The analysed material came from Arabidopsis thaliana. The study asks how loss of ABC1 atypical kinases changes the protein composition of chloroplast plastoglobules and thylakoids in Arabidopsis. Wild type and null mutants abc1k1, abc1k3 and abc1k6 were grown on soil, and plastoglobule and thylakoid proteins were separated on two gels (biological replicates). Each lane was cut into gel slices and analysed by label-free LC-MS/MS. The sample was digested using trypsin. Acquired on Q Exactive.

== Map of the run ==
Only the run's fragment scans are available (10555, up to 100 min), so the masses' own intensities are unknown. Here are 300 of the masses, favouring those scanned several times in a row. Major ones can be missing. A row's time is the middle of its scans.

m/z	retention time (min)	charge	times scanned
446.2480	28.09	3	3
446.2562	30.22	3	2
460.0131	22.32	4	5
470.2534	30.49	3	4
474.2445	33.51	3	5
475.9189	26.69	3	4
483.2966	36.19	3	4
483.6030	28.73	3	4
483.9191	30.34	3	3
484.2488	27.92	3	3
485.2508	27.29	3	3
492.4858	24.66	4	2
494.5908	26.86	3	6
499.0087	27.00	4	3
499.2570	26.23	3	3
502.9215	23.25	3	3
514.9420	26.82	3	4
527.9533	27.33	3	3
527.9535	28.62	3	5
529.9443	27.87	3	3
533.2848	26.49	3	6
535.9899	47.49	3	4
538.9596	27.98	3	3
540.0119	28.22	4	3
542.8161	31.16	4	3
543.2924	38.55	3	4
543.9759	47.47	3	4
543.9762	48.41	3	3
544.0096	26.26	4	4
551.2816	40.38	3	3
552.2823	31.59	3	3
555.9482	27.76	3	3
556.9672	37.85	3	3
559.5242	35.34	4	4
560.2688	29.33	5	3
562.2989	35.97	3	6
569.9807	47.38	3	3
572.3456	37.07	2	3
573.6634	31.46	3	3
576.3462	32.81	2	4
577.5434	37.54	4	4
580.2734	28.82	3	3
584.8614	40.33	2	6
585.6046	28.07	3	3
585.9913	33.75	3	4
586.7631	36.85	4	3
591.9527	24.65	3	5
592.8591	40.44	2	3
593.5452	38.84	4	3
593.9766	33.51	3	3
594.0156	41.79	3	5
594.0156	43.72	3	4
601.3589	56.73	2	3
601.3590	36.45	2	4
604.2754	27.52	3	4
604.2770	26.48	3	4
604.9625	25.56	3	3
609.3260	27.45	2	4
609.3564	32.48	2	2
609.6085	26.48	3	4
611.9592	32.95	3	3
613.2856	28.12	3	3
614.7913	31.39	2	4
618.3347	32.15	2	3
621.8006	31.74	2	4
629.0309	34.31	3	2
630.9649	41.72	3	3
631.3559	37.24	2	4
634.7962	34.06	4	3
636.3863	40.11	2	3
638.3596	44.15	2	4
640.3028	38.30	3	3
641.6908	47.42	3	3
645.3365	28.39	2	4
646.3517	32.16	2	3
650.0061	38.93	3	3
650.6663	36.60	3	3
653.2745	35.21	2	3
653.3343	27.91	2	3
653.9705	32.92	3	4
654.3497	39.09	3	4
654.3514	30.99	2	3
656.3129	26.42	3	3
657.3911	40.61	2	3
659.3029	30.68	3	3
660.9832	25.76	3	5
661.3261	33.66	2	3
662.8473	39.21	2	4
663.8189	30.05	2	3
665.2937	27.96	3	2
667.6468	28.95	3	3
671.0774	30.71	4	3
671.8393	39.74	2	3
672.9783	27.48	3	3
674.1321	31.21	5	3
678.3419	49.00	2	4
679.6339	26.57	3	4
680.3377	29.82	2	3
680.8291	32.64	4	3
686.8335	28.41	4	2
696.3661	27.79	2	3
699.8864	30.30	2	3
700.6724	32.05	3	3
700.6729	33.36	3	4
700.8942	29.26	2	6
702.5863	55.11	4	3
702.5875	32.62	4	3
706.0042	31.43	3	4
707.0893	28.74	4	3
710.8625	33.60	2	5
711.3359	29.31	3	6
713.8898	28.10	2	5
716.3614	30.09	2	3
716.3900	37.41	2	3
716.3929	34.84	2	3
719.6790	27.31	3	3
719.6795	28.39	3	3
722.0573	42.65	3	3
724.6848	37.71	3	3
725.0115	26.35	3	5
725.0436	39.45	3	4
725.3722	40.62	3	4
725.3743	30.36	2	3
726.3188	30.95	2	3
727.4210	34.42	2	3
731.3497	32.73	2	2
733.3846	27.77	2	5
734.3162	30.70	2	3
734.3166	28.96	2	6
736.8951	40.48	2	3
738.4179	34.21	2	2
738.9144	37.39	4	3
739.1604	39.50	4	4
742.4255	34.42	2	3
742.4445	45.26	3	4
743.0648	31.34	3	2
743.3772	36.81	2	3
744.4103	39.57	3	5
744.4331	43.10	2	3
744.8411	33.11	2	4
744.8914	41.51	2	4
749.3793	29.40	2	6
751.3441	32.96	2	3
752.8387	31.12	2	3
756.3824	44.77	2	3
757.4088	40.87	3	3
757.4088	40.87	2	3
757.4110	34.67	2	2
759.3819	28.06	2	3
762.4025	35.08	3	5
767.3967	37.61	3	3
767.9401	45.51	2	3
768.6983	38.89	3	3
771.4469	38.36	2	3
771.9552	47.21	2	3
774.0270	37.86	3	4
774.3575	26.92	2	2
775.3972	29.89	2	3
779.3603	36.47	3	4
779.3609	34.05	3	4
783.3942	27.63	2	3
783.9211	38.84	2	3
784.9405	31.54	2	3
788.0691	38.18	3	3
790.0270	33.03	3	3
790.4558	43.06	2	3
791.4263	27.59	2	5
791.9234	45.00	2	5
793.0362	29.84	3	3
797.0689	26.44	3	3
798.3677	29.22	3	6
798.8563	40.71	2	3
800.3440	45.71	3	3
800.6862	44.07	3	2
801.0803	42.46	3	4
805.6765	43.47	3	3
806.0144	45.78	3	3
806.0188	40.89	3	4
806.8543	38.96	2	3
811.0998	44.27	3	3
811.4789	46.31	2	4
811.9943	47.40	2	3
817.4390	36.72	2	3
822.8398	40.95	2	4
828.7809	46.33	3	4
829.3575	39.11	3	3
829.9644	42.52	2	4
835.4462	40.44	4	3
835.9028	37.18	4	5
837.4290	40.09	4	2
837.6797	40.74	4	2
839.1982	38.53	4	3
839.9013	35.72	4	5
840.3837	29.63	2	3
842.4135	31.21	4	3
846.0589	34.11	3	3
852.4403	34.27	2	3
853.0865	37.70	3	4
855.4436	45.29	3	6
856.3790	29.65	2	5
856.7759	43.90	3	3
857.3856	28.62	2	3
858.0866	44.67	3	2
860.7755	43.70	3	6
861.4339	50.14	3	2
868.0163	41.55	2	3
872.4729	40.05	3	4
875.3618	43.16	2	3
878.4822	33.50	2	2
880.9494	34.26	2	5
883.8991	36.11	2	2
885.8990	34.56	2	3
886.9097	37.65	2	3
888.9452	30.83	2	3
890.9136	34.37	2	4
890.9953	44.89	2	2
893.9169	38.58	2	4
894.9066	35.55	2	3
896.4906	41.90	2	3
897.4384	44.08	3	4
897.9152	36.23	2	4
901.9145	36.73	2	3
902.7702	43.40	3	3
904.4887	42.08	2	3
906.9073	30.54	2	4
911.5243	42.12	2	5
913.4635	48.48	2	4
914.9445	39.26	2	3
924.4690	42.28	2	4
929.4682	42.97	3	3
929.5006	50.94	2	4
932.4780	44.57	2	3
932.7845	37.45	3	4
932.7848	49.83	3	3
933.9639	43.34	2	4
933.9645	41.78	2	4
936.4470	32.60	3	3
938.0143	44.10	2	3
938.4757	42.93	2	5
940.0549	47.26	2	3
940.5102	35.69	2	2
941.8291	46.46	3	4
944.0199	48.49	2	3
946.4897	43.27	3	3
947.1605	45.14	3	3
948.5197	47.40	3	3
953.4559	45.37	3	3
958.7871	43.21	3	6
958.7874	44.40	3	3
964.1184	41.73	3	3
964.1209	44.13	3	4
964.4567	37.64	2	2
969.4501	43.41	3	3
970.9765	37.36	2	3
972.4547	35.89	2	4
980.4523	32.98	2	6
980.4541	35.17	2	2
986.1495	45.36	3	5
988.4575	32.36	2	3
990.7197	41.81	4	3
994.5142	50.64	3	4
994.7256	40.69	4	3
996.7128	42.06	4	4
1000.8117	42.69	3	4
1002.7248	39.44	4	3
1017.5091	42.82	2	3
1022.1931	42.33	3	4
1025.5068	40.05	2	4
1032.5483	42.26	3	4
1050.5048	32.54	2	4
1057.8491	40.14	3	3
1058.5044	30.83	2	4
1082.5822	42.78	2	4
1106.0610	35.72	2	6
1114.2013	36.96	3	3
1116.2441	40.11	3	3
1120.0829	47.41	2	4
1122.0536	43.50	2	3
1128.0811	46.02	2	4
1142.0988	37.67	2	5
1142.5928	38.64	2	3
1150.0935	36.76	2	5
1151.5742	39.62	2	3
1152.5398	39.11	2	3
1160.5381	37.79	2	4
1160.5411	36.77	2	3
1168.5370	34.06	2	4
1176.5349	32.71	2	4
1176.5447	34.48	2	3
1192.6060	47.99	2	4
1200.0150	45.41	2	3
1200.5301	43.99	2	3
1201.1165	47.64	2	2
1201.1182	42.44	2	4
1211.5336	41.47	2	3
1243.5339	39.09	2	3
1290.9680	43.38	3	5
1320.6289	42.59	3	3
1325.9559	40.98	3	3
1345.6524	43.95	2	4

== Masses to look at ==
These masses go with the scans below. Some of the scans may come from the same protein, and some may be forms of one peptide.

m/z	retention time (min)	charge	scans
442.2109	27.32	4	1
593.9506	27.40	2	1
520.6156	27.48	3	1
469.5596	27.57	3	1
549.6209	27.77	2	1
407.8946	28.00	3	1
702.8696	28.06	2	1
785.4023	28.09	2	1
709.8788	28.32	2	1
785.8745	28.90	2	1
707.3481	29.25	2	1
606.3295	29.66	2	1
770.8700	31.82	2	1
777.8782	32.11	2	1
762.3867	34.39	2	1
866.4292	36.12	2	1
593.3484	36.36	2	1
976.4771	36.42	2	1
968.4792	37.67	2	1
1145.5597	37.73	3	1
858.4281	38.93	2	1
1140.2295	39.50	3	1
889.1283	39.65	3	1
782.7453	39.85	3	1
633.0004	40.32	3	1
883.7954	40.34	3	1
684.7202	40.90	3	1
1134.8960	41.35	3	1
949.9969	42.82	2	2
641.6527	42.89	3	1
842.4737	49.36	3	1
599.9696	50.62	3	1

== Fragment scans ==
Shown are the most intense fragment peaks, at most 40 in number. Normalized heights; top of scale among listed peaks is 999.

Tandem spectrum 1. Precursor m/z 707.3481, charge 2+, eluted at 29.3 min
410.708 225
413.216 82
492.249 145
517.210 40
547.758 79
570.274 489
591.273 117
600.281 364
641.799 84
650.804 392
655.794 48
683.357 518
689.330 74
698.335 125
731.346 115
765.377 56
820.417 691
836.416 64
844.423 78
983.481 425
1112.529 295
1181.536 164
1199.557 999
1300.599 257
Fragment matches:
mz,ion
410.708,y6++
492.249,y7++
517.210,internal SEYH
547.758,y8-H2O++
570.274,y4
591.273,y9-H2O++
600.281,y9++
641.799,y10-H2O++
650.804,y10++
683.357,y5
698.335,precursor-H2O++
731.346,b6
820.417,y6
844.423,b7
983.481,y7
1112.529,y8
1181.536,y9-H2O
1199.557,y9
1300.599,y10
Assignment: LTSEYHIYMTR (confidence 99%)
From: Aspartate aminotransferase, mitochondrial (ASP1, P46643)

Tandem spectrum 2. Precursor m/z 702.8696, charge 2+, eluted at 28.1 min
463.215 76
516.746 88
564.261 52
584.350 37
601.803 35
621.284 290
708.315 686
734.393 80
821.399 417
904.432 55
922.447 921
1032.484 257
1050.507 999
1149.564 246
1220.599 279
Fragment matches:
mz,ion
463.215,y4
516.746,y10-H2O++
564.261,y5
584.350,b6
601.803,y12-H2O++
621.284,y6
708.315,y7
821.399,y8
904.432,y9-H2O
922.447,y9
1032.484,y10-H2O
1050.507,y10
1149.564,y11
1220.599,y12
Assignment: IAAVQTLSGTGAC[Carbamidomethyl]R (confidence 99%)
From: Aspartate aminotransferase, mitochondrial (ASP1, P46643)

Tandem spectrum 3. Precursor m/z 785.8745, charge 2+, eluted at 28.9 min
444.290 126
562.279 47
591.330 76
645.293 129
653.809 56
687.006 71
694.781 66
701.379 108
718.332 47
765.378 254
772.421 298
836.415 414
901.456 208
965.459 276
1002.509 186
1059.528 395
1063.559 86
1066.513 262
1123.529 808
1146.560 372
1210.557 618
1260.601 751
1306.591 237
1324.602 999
Fragment matches:
mz,ion
444.290,y4
591.330,y5
701.379,y6-CH4SO
765.378,y6
772.421,y7-CH4SO
836.415,y7
901.456,y8-CH4SO
965.459,y8
1002.509,y9-CH4SO
1059.528,y10-CH4SO
1066.513,y9
1123.529,y10
1146.560,y11-CH4SO
1210.557,y11
1260.601,y12-CH4SO
1306.591,y12-H2O
1324.602,y12
Assignment: FVNSGTEAC[Propionamide]M[Oxidation]GVLR (confidence 90%)
From: Glutamate-1-semialdehyde 2,1-aminomutase 2, chloroplastic (GSA2, Q42522) (or a close relative)

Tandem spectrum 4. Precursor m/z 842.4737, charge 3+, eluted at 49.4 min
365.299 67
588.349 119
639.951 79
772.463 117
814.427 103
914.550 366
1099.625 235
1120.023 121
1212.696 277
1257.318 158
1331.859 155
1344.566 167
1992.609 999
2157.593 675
Fragment matches:
mz,ion
588.349,y5
772.463,y7
814.427,b9
914.550,y9
1099.625,y11
1212.696,y12
Assignment: VLSGESGAIADSLILNAAAALLVSNR (confidence 60%) or other (confidence 40%)
From: Anthranilate phosphoribosyltransferase, chloroplastic (PAT1, Q02166), if the peptide is right

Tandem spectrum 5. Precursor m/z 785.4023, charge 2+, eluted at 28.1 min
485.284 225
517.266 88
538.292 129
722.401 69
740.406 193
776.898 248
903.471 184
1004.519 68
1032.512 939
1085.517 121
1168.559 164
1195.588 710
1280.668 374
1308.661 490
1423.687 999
Fragment matches:
mz,ion
485.284,b4
538.292,y4
722.401,b7-H2O
740.406,b7
903.471,b8
1004.519,a9
1032.512,b9
1085.517,y9
1280.668,a11
1308.661,b11
1423.687,b12
Assignment: RLSQPGTYEYLDK (confidence 99%)
From: Glutamate-1-semialdehyde 2,1-aminomutase 2, chloroplastic (GSA2, Q42522)

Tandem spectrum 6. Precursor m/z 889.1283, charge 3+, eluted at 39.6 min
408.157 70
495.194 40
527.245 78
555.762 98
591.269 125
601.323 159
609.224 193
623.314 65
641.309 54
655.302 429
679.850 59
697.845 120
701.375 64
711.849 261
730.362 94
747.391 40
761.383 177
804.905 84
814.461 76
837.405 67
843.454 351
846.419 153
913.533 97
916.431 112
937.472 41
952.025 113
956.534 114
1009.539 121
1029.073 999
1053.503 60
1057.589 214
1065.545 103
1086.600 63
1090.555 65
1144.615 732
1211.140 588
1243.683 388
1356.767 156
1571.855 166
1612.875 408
Fragment matches:
mz,ion
408.157,b3
495.194,b4
527.245,b9++
555.762,b10++
591.269,b11++
601.323,y5
609.224,b5
655.302,b12++
711.849,b13++
730.362,y6
761.383,b14++
804.905,b15++
843.454,y7
846.419,b16-H2O++
916.431,b8
956.534,y8
1029.073,y19++
1053.503,b9
1057.589,y9
1090.555,b20++
1144.615,y10
1211.140,y22++
1243.683,y11
1356.767,y12
1612.875,y15
Assignment: PM[Oxidation]YSNPPLHGAQLVSTILEDPELK (confidence 85%) or P[Oxidation]MYSNPPLHGAQLVSTILEDPELK (confidence 15%)
From: Aspartate aminotransferase, mitochondrial (ASP1, P46643)

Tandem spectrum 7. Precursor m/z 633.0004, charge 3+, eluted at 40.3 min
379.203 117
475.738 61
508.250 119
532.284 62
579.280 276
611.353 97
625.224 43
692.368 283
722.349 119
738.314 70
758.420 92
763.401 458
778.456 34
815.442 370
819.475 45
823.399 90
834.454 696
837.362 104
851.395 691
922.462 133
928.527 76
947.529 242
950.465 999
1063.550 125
Fragment matches:
mz,ion
379.203,y3
475.738,b9++
508.250,y4
532.284,b10++
579.280,y5
692.368,y6
722.349,b7
763.401,y7
823.399,a8
834.454,y8
851.395,b8
947.529,y9
950.465,b9
1063.550,b10
Assignment: IIGHADDEVLAALAETMK (confidence 99%)
From: Glutamate-1-semialdehyde 2,1-aminomutase 2, chloroplastic (GSA2, Q42522) (or a close relative)

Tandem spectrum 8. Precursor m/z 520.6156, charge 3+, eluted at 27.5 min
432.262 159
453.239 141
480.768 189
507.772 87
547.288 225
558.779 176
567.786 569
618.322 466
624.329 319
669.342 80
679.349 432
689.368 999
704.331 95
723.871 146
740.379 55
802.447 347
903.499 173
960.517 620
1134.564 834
Fragment matches:
mz,ion
432.262,y3
480.768,y9++
547.288,y4
558.779,y10-H2O++
567.786,y10++
618.322,y5
624.329,y11++
679.349,y12-H2O++
689.368,y6
723.871,y13++
740.379,b7-H2O
802.447,y7
903.499,y8
960.517,y9
1134.564,y10
Assignment: LAQIC[Propionamide]GTIAADEKR (confidence 90%)
From: Stearoyl-[acyl-carrier-protein] 9-desaturase 7, chloroplastic (FAB2, O22832)

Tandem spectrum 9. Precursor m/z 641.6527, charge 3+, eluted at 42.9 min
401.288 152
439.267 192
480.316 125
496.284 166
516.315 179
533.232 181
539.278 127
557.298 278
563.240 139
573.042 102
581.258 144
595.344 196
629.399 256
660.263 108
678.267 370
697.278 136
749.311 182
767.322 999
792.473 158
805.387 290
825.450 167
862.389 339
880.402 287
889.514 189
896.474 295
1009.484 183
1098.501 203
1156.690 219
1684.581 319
Fragment matches:
mz,ion
496.284,b5
539.278,y5-H2O
557.298,y5
595.344,b6
678.267,y6-H2O
749.311,y7-H2O
767.322,y7
825.450,b8
862.389,y8-H2O
880.402,y8
896.474,b9
1098.501,y10
Assignment: DPILGVTEAFLADPSPEK and an aluminium ion in place of three protons (+23.958 Da), position not fixed by the fragments (confidence 40%) or other (confidence 60%)
From: Aspartate aminotransferase, mitochondrial (ASP1, P46643), if the peptide is right

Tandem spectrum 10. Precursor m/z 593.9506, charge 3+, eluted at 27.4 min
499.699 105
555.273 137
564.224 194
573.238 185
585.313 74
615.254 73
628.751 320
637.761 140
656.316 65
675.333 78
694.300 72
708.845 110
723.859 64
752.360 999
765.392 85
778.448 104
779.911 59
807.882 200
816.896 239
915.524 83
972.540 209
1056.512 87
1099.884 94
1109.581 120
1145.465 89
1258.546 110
Fragment matches:
mz,ion
628.751,b11-H2O++
637.761,b11++
723.859,y12++
752.360,y13++
778.448,y7
807.882,y14-H2O++
816.896,y14++
915.524,y8
972.540,y9
1109.581,y10
Assignment: FEGC[Propionamide]YHGHANSFLVK (confidence 70%) or other (confidence 30%)
From: Glutamate-1-semialdehyde 2,1-aminomutase 2, chloroplastic (GSA2, Q42522), if the peptide is right

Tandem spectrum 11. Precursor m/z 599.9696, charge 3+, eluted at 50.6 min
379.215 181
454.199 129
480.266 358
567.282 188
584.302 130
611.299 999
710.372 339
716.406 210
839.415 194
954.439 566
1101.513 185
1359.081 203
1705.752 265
Fragment matches:
mz,ion
379.215,y3
454.199,b5-NH3
480.266,y4
567.282,b6-NH3
584.302,b6
611.299,y5
710.372,y6
839.415,y7
954.439,y8
1101.513,y9
Assignment: DNGALLIFDEVMTGFR (confidence 90%)
From: Glutamate-1-semialdehyde 2,1-aminomutase 2, chloroplastic (GSA2, Q42522)

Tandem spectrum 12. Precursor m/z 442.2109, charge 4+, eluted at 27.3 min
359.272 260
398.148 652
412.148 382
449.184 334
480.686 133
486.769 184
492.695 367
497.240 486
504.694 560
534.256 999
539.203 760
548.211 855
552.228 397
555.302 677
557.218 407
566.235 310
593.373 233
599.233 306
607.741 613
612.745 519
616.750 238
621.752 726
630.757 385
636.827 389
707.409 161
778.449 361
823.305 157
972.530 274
Fragment matches:
mz,ion
359.272,y3
486.769,y9++
497.240,y13+++
555.302,y10++
593.373,y5
621.752,b11-H2O++
630.757,b11++
636.827,y11++
707.409,y6
778.449,y7
972.530,y9
Assignment: FEGC[Carbamidomethyl]YHGHANSFLVK (confidence 99%)
From: Glutamate-1-semialdehyde 2,1-aminomutase 2, chloroplastic (GSA2, Q42522)

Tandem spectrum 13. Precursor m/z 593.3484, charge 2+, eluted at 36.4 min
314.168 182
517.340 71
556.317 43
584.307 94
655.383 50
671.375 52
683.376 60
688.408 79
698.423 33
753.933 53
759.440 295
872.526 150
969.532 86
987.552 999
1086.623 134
Fragment matches:
mz,ion
759.440,y6
872.526,y7
969.532,y8-H2O
987.552,y8
1086.623,y9
Assignment: VVDLIDDRIK (confidence 90%)
From: Wall-associated receptor kinase-like (C24_LOCUS1659, A0A5S9UQ81)

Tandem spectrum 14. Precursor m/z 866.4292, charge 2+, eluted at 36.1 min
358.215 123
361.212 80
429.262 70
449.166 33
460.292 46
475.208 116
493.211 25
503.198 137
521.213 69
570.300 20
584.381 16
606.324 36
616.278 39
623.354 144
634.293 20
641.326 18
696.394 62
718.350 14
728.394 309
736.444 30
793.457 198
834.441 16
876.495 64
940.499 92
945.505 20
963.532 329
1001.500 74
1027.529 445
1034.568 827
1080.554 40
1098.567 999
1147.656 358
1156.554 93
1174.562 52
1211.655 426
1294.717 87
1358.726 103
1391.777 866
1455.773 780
Fragment matches:
mz,ion
358.215,internal PFI
460.292,y4
503.198,b4-H2O
521.213,b4
606.324,y11++
616.278,b5-H2O
623.354,y5
634.293,b5
696.394,y13-CH4SO++
728.394,y13++
736.444,y6
793.457,y7
876.495,y8-CH4SO
940.499,y8
963.532,y9-CH4SO
1027.529,y9
1034.568,y10-CH4SO
1080.554,y10-H2O
1098.567,y10
1147.656,y11-CH4SO
1211.655,y11
1294.717,y12-CH4SO
1358.726,y12
1391.777,y13-CH4SO
1455.773,y13
Assignment: EM[Oxidation]PFIASM[Oxidation]GIYVVSR (confidence 99%)
From: Glucose-1-phosphate adenylyltransferase small subunit, chloroplastic (APS1, P55228)

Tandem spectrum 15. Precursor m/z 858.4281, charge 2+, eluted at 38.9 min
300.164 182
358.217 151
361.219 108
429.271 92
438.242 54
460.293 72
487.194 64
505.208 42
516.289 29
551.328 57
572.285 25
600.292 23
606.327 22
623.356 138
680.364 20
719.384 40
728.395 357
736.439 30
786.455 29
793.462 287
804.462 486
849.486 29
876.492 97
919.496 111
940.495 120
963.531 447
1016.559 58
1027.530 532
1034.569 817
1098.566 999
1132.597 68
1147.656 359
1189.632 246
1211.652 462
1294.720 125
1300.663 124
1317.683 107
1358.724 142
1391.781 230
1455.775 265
Relative to scan 14, this peptide measures about 16.00 Da lighter. Shared peaks include that scan's y8, y9, y10, y11, y11++, y12, y13 and y13++. Shifted by that mass: scan 14's b4 to 505.208.
Fragment matches:
mz,ion
358.217,internal PFI
361.219,y3
460.293,y4
505.208,b4
600.292,b5-H2O
606.327,y11++
623.356,y5
719.384,y13-H2O++
728.395,y13++
736.439,y6
793.462,y7
940.495,y8
963.531,y9-CH4SO
1027.530,y9
1034.569,y10-CH4SO
1098.566,y10
1147.656,y11-CH4SO
1211.652,y11
1294.720,y12-CH4SO
1358.724,y12
1391.781,y13-CH4SO
1455.775,y13
Assignment: EMPFIASM[Oxidation]GIYVVSR (confidence 90%)
From: Glucose-1-phosphate adenylyltransferase small subunit, chloroplastic (APS1, P55228)
Another precursor seems to contribute: DIAVQGNVDPGVLFGSK (2+, m/z 858.46): y8 804.462, y9 919.496, y12 1189.632, y13 1317.683

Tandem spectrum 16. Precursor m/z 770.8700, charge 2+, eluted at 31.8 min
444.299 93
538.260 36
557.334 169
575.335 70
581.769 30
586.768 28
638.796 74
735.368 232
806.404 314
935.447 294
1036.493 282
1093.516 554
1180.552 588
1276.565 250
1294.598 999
Against scan 3, this peptide measures about 30.01 Da lighter. The peaks in common include that scan's y4. Shifted by that mass: that scan's y6 to 735.368, y7 to 806.404, y8 to 935.447, y9 to 1036.493, y10 to 1093.516.
Fragment matches:
mz,ion
444.299,y4
538.260,y10-H2O++
575.335,y5
581.769,y11-H2O++
638.796,y12-H2O++
735.368,y6
806.404,y7
935.447,y8
1036.493,y9
1093.516,y10
1180.552,y11
1294.598,y12
Assignment: FVNSGTEAC[Carbamidomethyl]MGVLR (confidence 99%)
From: Glutamate-1-semialdehyde 2,1-aminomutase 2, chloroplastic (GSA2, Q42522) (or a close relative)

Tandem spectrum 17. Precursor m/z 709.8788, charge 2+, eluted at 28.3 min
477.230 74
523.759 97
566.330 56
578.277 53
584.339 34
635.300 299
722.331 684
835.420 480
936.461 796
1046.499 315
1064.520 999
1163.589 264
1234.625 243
Compared with scan 2, this peptide measures about 14.02 Da heavier. Shared peaks include that scan's b6. Shifted by that mass: that scan's y4 to 477.230, y5 to 578.277, y6 to 635.300, y7 to 722.331, y8 to 835.420.
Fragment matches:
mz,ion
477.230,y4
523.759,y10-H2O++
566.330,b6-H2O
578.277,y5
584.339,b6
635.300,y6
722.331,y7
835.420,y8
936.461,y9
1046.499,y10-H2O
1064.520,y10
1163.589,y11
1234.625,y12
Assignment: IAAVQTLSGTGAC[Carbamidomethyl]R[Methyl] (confidence 85%) or other (confidence 15%)
From: Aspartate aminotransferase, mitochondrial (ASP1, P46643)

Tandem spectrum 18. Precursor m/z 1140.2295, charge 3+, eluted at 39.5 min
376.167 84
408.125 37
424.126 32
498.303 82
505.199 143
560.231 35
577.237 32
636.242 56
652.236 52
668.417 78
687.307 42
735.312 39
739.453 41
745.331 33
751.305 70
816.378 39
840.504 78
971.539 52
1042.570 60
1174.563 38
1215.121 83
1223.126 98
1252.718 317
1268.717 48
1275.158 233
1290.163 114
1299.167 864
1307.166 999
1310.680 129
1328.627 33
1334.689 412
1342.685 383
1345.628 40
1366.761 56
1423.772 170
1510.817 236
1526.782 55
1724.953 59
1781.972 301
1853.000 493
Fragment matches:
mz,ion
498.303,y4
505.199,b4
636.242,b5
668.417,y6
735.312,b6
739.453,y7
840.504,y8
971.539,y9
1042.570,y10
1223.126,y24++
1252.718,y12
1307.166,y26++
1342.685,y27++
1366.761,y13
1423.772,y14
1510.817,y15
1724.953,y17
1781.972,y18
1853.000,y19
Assignment: DIM[Oxidation]EMVAPAGPM[Oxidation]YQAGTLSGNPLAMTAGIHTLK (confidence 65%) or DIM[Oxidation]EM[Oxidation]VAPAGPMYQAGTLSGNPLAMTAGIHTLK (confidence 30%)
From: Glutamate-1-semialdehyde 2,1-aminomutase 2, chloroplastic (GSA2, Q42522) (or a close relative)

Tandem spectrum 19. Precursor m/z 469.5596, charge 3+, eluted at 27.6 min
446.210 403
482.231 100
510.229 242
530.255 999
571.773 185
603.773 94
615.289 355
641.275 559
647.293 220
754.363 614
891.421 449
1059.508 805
Fragment matches:
mz,ion
446.210,y7++
510.229,y4
530.255,y9++
571.773,y10-CH4SO++
603.773,y10++
615.289,y11-CH4SO++
641.275,y5
647.293,y11++
754.363,y6
891.421,y7
1059.508,y9
Assignment: ISM[Oxidation]PAHLMYDGR (confidence 99%)
From: Stearoyl-[acyl-carrier-protein] 9-desaturase 7, chloroplastic (FAB2, O22832) (or a close relative)

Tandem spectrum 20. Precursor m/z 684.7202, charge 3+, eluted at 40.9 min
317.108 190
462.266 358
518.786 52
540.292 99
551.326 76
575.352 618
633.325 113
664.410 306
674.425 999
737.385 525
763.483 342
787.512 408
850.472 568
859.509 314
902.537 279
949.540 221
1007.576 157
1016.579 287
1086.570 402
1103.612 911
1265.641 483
Fragment matches:
mz,ion
317.108,internal SND
462.266,y4
518.786,b10++
551.326,internal PKPLD
575.352,y5
633.325,b12++
664.410,internal PKPLDI
674.425,y6
737.385,b7
787.512,y7
850.472,b8
902.537,y8
949.540,b9
1016.579,y9
1103.612,y10
1265.641,b12
Assignment: DAPKPLDIVSNDIVLSSLR (confidence 99%)
From: fructose-bisphosphatase (At5g64380, A0A1S5M0M6)

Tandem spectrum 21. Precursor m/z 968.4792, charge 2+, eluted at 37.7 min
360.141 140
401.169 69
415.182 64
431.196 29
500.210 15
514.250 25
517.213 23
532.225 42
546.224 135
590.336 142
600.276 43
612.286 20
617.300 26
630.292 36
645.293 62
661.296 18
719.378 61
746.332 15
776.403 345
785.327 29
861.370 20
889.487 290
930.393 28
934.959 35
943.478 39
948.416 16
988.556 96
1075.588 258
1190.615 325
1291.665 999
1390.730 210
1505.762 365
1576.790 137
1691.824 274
Fragment matches:
mz,ion
401.169,internal DADV
415.182,internal LDAD
431.196,b4
546.224,b5
590.336,y5
617.300,a6
645.293,b6
719.378,y6
776.403,y7
861.370,b8
889.487,y8
930.393,b9-H2O
988.556,y9
1075.588,y10
1190.615,y11
1291.665,y12
1390.730,y13
1505.762,y14
1576.790,y15
1691.824,y16
Assignment: MLDADVTDSVIGEGC[Propionamide]VIK (confidence 70%) or other (confidence 30%)
From: Glucose-1-phosphate adenylyltransferase small subunit, chloroplastic (APS1, P55228), if the peptide is right

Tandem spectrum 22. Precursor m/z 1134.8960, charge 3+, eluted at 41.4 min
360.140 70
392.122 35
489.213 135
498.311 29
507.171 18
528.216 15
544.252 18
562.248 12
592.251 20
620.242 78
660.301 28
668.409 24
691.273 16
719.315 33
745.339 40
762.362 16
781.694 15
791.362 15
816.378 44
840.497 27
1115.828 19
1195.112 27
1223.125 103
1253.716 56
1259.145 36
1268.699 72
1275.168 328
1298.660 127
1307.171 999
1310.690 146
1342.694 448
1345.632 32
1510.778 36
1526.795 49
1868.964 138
Fragment matches:
mz,ion
498.311,y4
592.251,a5
620.242,b5
668.409,y6
719.315,b6
840.497,y8
1223.125,y24++
1268.699,y12
1275.168,y26-CH4SO++
1298.660,y26-NH3++
1307.171,y26++
1310.690,y27-CH4SO++
1342.694,y27++
1526.795,y15
1868.964,y19
Assignment: DIMEMVAPAGPMYQAGTLSGNPLAM[Oxidation]TAGIHTLK (confidence 90%)
From: Glutamate-1-semialdehyde 2,1-aminomutase 2, chloroplastic (GSA2, Q42522) (or a close relative)

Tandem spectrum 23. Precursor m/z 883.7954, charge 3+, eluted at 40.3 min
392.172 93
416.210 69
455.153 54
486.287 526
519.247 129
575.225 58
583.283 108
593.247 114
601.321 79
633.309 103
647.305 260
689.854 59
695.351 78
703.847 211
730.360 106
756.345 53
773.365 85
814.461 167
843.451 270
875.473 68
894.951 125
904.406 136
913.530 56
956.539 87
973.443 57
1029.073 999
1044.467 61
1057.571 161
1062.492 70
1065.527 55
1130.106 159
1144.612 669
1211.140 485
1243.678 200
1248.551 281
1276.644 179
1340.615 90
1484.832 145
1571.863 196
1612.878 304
Against scan 6, the neutral mass is about 16.00 Da lighter. The peaks in common include scan 6's y7, y8, y9, y10, y11, y15, y19++ and y22++. Shifted by that mass, divided by the ion's charge: that scan's b9++ to 519.247, b11++ to 583.283, b12++ to 647.305, b13++ to 703.847.
Fragment matches:
mz,ion
392.172,b3
486.287,y4
519.247,b9++
575.225,b5-H2O
583.283,b11++
593.247,b5
601.321,y5
647.305,b12++
703.847,b13++
730.360,y6
843.451,y7
875.473,y16++
894.951,b17-H2O++
956.539,y8
1029.073,y19++
1057.571,y9
1144.612,y10
1211.140,y22++
1243.678,y11
1276.644,y23++
1484.832,y13
1612.878,y15
Assignment: PMYSNPPLHGAQLVSTILEDPELK (confidence 99%)
From: Aspartate aminotransferase, mitochondrial (ASP1, P46643)

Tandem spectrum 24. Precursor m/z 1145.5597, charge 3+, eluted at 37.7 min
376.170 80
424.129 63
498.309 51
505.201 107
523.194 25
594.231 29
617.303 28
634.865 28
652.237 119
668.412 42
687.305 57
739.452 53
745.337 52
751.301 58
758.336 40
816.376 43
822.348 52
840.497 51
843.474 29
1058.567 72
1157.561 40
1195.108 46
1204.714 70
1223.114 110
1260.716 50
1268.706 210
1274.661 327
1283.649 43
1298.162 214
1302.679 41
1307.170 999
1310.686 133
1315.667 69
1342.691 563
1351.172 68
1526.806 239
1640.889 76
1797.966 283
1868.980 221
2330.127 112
Fragment matches:
mz,ion
498.309,y4
523.194,internal MEM[Dioxidation]V
634.865,y12++
652.237,b5
668.412,y6
739.452,y7
751.301,b6
822.348,b7
840.497,y8
1058.567,y10
1204.714,y12-CH4SO
1223.114,y24++
1268.706,y12
1298.162,y26-H2O++
1307.170,y26++
1310.686,y27-CH4SO++
1342.691,y27++
1526.806,y15
1797.966,y18
1868.980,y19
Assignment: DIMEM[Dioxidation]VAPAGPMYQAGTLSGNPLAM[Oxidation]TAGIHTLK (confidence 25%) or DIM[Dioxidation]EMVAPAGPMYQAGTLSGNPLAM[Oxidation]TAGIHTLK (confidence 15%) or other (confidence 60%)
From: Glutamate-1-semialdehyde 2,1-aminomutase 2, chloroplastic (GSA2, Q42522) (or a close relative), if the peptide is right

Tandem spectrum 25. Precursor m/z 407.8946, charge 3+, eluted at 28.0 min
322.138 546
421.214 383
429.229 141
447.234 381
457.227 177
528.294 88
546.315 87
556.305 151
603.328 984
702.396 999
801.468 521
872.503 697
Fragment matches:
mz,ion
421.214,b4
429.229,y3-H2O
447.234,y3
528.294,y4-H2O
603.328,y5
702.396,y6
801.468,y7
872.503,y8
Assignment: VSYAVVGVYHK (confidence 99%)
From: Anthranilate phosphoribosyltransferase, chloroplastic (PAT1, Q02166)

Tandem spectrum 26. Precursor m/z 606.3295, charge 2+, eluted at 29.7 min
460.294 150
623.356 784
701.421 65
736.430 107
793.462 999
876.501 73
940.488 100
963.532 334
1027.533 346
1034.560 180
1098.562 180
Relative to scan 15, this peptide measures about 504.20 Da lighter. Recurring here: that scan's y4, y5, y6, y7, y8, y9 and y10.
Fragment matches:
mz,ion
460.294,y4
623.356,y5
736.430,y6
793.462,y7
876.501,y8-CH4SO
940.488,y8
963.532,y9-CH4SO
1027.533,y9
1098.562,y10
Assignment: IASM[Oxidation]GIYVVSR (confidence 99%)
From: Glucose-1-phosphate adenylyltransferase small subunit, chloroplastic (APS1, P55228)

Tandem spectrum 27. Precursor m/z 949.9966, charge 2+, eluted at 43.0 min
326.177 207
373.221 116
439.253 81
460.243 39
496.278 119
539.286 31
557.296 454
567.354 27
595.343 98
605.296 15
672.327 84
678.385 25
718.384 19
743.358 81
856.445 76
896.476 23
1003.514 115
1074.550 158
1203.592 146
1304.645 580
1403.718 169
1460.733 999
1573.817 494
Fragment matches:
mz,ion
326.177,b3
439.253,b4
460.243,y4
496.278,b5
539.286,y5-H2O
557.296,y5
567.354,a6
595.343,b6
672.327,y6
678.385,b7-H2O
743.358,y7
856.445,y8
896.476,b9
1003.514,y9
1074.550,y10
1203.592,y11
1304.645,y12
1403.718,y13
1460.733,y14
1573.817,y15
Assignment: DPILGVTEAFLADPSPEK (confidence 99%)
From: Aspartate aminotransferase, mitochondrial (ASP1, P46643)

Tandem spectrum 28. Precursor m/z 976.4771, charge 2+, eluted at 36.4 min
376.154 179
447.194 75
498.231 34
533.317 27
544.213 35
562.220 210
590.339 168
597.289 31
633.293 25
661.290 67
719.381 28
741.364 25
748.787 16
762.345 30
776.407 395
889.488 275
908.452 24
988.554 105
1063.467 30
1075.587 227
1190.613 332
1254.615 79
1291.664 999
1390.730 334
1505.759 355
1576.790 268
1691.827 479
Fragment matches:
mz,ion
376.154,b3
447.194,b4
533.317,y4
544.213,b5-H2O
562.220,b5
590.339,y5
597.289,b6-CH4SO
633.293,a6
661.290,b6
719.381,y6
762.345,b7
776.407,y7
889.488,y8
988.554,y9
1063.467,b10
1075.587,y10
1190.613,y11
1291.664,y12
1390.730,y13
1505.759,y14
1576.790,y15
1691.827,y16
Assignment: M[Oxidation]LDADVTDSVIGEGC[Propionamide]VIK (confidence 70%) or other (confidence 30%)
From: Glucose-1-phosphate adenylyltransferase small subunit, chloroplastic (APS1, P55228), if the peptide is right

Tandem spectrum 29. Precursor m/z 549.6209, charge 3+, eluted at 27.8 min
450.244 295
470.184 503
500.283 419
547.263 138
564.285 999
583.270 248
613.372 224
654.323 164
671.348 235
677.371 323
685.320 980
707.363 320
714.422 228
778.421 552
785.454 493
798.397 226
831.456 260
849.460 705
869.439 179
Fragment matches:
mz,ion
450.244,y4
500.283,y5-CH4SO
547.263,y5-NH3
564.285,y5
613.372,y6-CH4SO
677.371,y6
685.320,b6
707.363,y13-H2O++
714.422,y7-CH4SO
778.421,y7
785.454,y8-CH4SO
798.397,b7
831.456,y8-H2O
849.460,y8
869.439,b8
Assignment: SKPENELATLNGVM[Oxidation]K (confidence 90%)
From: 3-hydroxyisobutyryl-CoA hydrolase-like protein 3, mitochondrial (At4g13360, Q9T0K7)

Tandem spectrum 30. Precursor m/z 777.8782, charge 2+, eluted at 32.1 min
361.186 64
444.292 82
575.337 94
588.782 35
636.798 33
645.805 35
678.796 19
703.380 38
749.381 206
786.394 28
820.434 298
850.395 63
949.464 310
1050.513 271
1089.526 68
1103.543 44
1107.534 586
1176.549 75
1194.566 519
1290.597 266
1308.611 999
Against scan 16, this peptide measures about 14.02 Da heavier. Recurring here: that scan's y4 and y5. Shifted by that mass: scan 16's y6 to 749.381, y8 to 949.464, y9 to 1050.513, y10 to 1107.534, y11 to 1194.566.
Fragment matches:
mz,ion
361.186,b3
444.292,y4
575.337,y5
588.782,y11-H2O++
645.805,y12-H2O++
749.381,y6
949.464,y8
1050.513,y9
1089.526,y10-H2O
1107.534,y10
1176.549,y11-H2O
1194.566,y11
1290.597,y12-H2O
1308.611,y12
Assignment: FVNSGTEAC[Propionamide]MGVLR (confidence 75%) or other (confidence 25%)
From: Glutamate-1-semialdehyde 2,1-aminomutase 2, chloroplastic (GSA2, Q42522) (or a close relative), if the peptide is right

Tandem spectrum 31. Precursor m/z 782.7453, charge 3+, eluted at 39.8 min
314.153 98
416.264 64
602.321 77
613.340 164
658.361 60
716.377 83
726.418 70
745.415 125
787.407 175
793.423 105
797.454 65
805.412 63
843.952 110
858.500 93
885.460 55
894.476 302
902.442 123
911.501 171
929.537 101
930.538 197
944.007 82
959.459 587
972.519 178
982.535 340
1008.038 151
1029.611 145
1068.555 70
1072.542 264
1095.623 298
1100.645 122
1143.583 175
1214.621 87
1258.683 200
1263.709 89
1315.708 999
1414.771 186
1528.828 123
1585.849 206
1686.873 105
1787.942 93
Fragment matches:
mz,ion
314.153,b3-H2O
613.340,y5
658.361,y12++
726.418,y6
793.423,y15++
797.454,y7
843.952,y16++
885.460,y17-H2O++
894.476,y17++
911.501,y8
944.007,y18++
972.519,y19++
982.535,y9
1008.038,y20++
1095.623,y10
1258.683,y11
1315.708,y12
1414.771,y13
1528.828,y14
1585.849,y15
1686.873,y16
1787.942,y17
Assignment: ISMAGVTTGNVGYLANAIHEVTK (confidence 99%)
From: Aspartate aminotransferase, mitochondrial (ASP1, P46643)
Another precursor seems to contribute: VQLAETYLSQAALGDANADAIGR (3+, m/z 783.07): y4 416.264, y7 716.377, y8 787.407, b7 805.412, y9 902.442, y10 959.459, y11 1072.542, y12 1143.583, y13 1214.621

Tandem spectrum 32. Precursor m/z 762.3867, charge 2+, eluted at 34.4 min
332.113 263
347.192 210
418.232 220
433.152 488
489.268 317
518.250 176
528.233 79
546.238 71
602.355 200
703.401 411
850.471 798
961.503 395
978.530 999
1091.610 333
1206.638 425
Fragment matches:
mz,ion
347.192,y3
418.232,y4
433.152,b4
489.268,y5
518.250,a5
528.233,b5-H2O
546.238,b5
602.355,y6
703.401,y7
850.471,y8
961.503,y9-NH3
978.530,y9
1091.610,y10
1206.638,y11
Assignment: TSEDIQFTIAAAEK (confidence 99%)
From: Glutamate-1-semialdehyde 2,1-aminomutase 2, chloroplastic (GSA2, Q42522)

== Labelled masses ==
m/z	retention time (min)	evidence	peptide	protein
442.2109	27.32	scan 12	FEGC[Carbamidomethyl]YHGHANSFLVK	GSA2
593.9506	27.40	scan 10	FEGC[Propionamide]YHGHANSFLVK (uncertain)	GSA2, if the peptide is right
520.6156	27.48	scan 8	LAQIC[Propionamide]GTIAADEKR	FAB2
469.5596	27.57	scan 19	ISM[Oxidation]PAHLMYDGR	FAB2 (or a close relative)
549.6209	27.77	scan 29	SKPENELATLNGVM[Oxidation]K	At4g13360
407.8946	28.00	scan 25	VSYAVVGVYHK	PAT1
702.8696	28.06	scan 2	IAAVQTLSGTGAC[Carbamidomethyl]R	ASP1
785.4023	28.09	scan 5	RLSQPGTYEYLDK	GSA2
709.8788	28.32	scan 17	IAAVQTLSGTGAC[Carbamidomethyl]R[Methyl]	ASP1
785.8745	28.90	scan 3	FVNSGTEAC[Propionamide]M[Oxidation]GVLR	GSA2 (or a close relative)
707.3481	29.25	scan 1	LTSEYHIYMTR	ASP1
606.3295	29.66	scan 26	IASM[Oxidation]GIYVVSR	APS1
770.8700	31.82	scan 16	FVNSGTEAC[Carbamidomethyl]MGVLR	GSA2 (or a close relative)
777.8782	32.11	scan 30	FVNSGTEAC[Propionamide]MGVLR (uncertain)	GSA2 (or a close relative), if the peptide is right
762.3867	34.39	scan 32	TSEDIQFTIAAAEK	GSA2
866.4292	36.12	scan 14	EM[Oxidation]PFIASM[Oxidation]GIYVVSR	APS1
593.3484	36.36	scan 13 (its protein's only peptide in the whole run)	VVDLIDDRIK	Wall-associated receptor kinase-like (A0A5S9UQ81) (rests on one peptide)
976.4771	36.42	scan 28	M[Oxidation]LDADVTDSVIGEGC[Propionamide]VIK (uncertain)	APS1, if the peptide is right
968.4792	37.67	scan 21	MLDADVTDSVIGEGC[Propionamide]VIK (uncertain)	APS1, if the peptide is right
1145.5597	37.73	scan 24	DIMEM[Dioxidation]VAPAGPMYQAGTLSGNPLAM[Oxidation]TAGIHTLK (only a guess)	GSA2 (or a close relative), if the peptide is right
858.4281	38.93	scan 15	EMPFIASM[Oxidation]GIYVVSR	APS1
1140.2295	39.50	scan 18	DIM[Oxidation]EMVAPAGPM[Oxidation]YQAGTLSGNPLAMTAGIHTLK (site uncertain)	GSA2 (or a close relative)
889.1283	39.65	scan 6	PM[Oxidation]YSNPPLHGAQLVSTILEDPELK (site uncertain)	ASP1
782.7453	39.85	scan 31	ISMAGVTTGNVGYLANAIHEVTK	ASP1
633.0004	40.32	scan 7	IIGHADDEVLAALAETMK	GSA2 (or a close relative)
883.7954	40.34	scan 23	PMYSNPPLHGAQLVSTILEDPELK	ASP1
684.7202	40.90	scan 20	DAPKPLDIVSNDIVLSSLR	fructose-bisphosphatase (A0A1S5M0M6)
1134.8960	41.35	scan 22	DIMEMVAPAGPMYQAGTLSGNPLAM[Oxidation]TAGIHTLK	GSA2 (or a close relative)
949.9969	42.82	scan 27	DPILGVTEAFLADPSPEK	ASP1
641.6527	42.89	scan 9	DPILGVTEAFLADPSPEK and an aluminium ion in place of three protons (+23.958 Da), position not fixed by the fragments (only a guess)	ASP1, if the peptide is right
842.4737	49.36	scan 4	VLSGESGAIADSLILNAAAALLVSNR (uncertain)	PAT1, if the peptide is right
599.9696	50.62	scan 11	DNGALLIFDEVMTGFR	GSA2

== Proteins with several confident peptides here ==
- Scans 1, 2, 6, 17, 23, 27 and 31: 5 peptides of Aspartate aminotransferase, mitochondrial (ASP1, P46643). These scans cover residues 42-59, 125-138, 312-335, 392-402 and 406-428 of its 430 residues. Scan 9 may belong here too.
- Scans 3, 5, 7, 11, 12, 16, 18, 22 and 32: 7 peptides of Glutamate-1-semialdehyde 2,1-aminomutase 2, chloroplastic (GSA2, Q42522). These scans cover residues 110-127, 158-171, 185-199, 276-291, 328-373 and 454-467 of its 472 residues. 3 of the peptides could also come from a close relative. Scans 10, 24 and 30 may belong here too.
- Scans 8 and 19: 2 peptides of Stearoyl-[acyl-carrier-protein] 9-desaturase 7, chloroplastic (FAB2, O22832). These scans cover residues 256-269 and 301-312 of its 401 residues. 1 of the peptides could also come from a close relative.
- Scans 14, 15 and 26: 2 peptides of Glucose-1-phosphate adenylyltransferase small subunit, chloroplastic (APS1, P55228). These scans cover residues 292-306 of its 520 residues. Scans 21 and 28 may belong here too.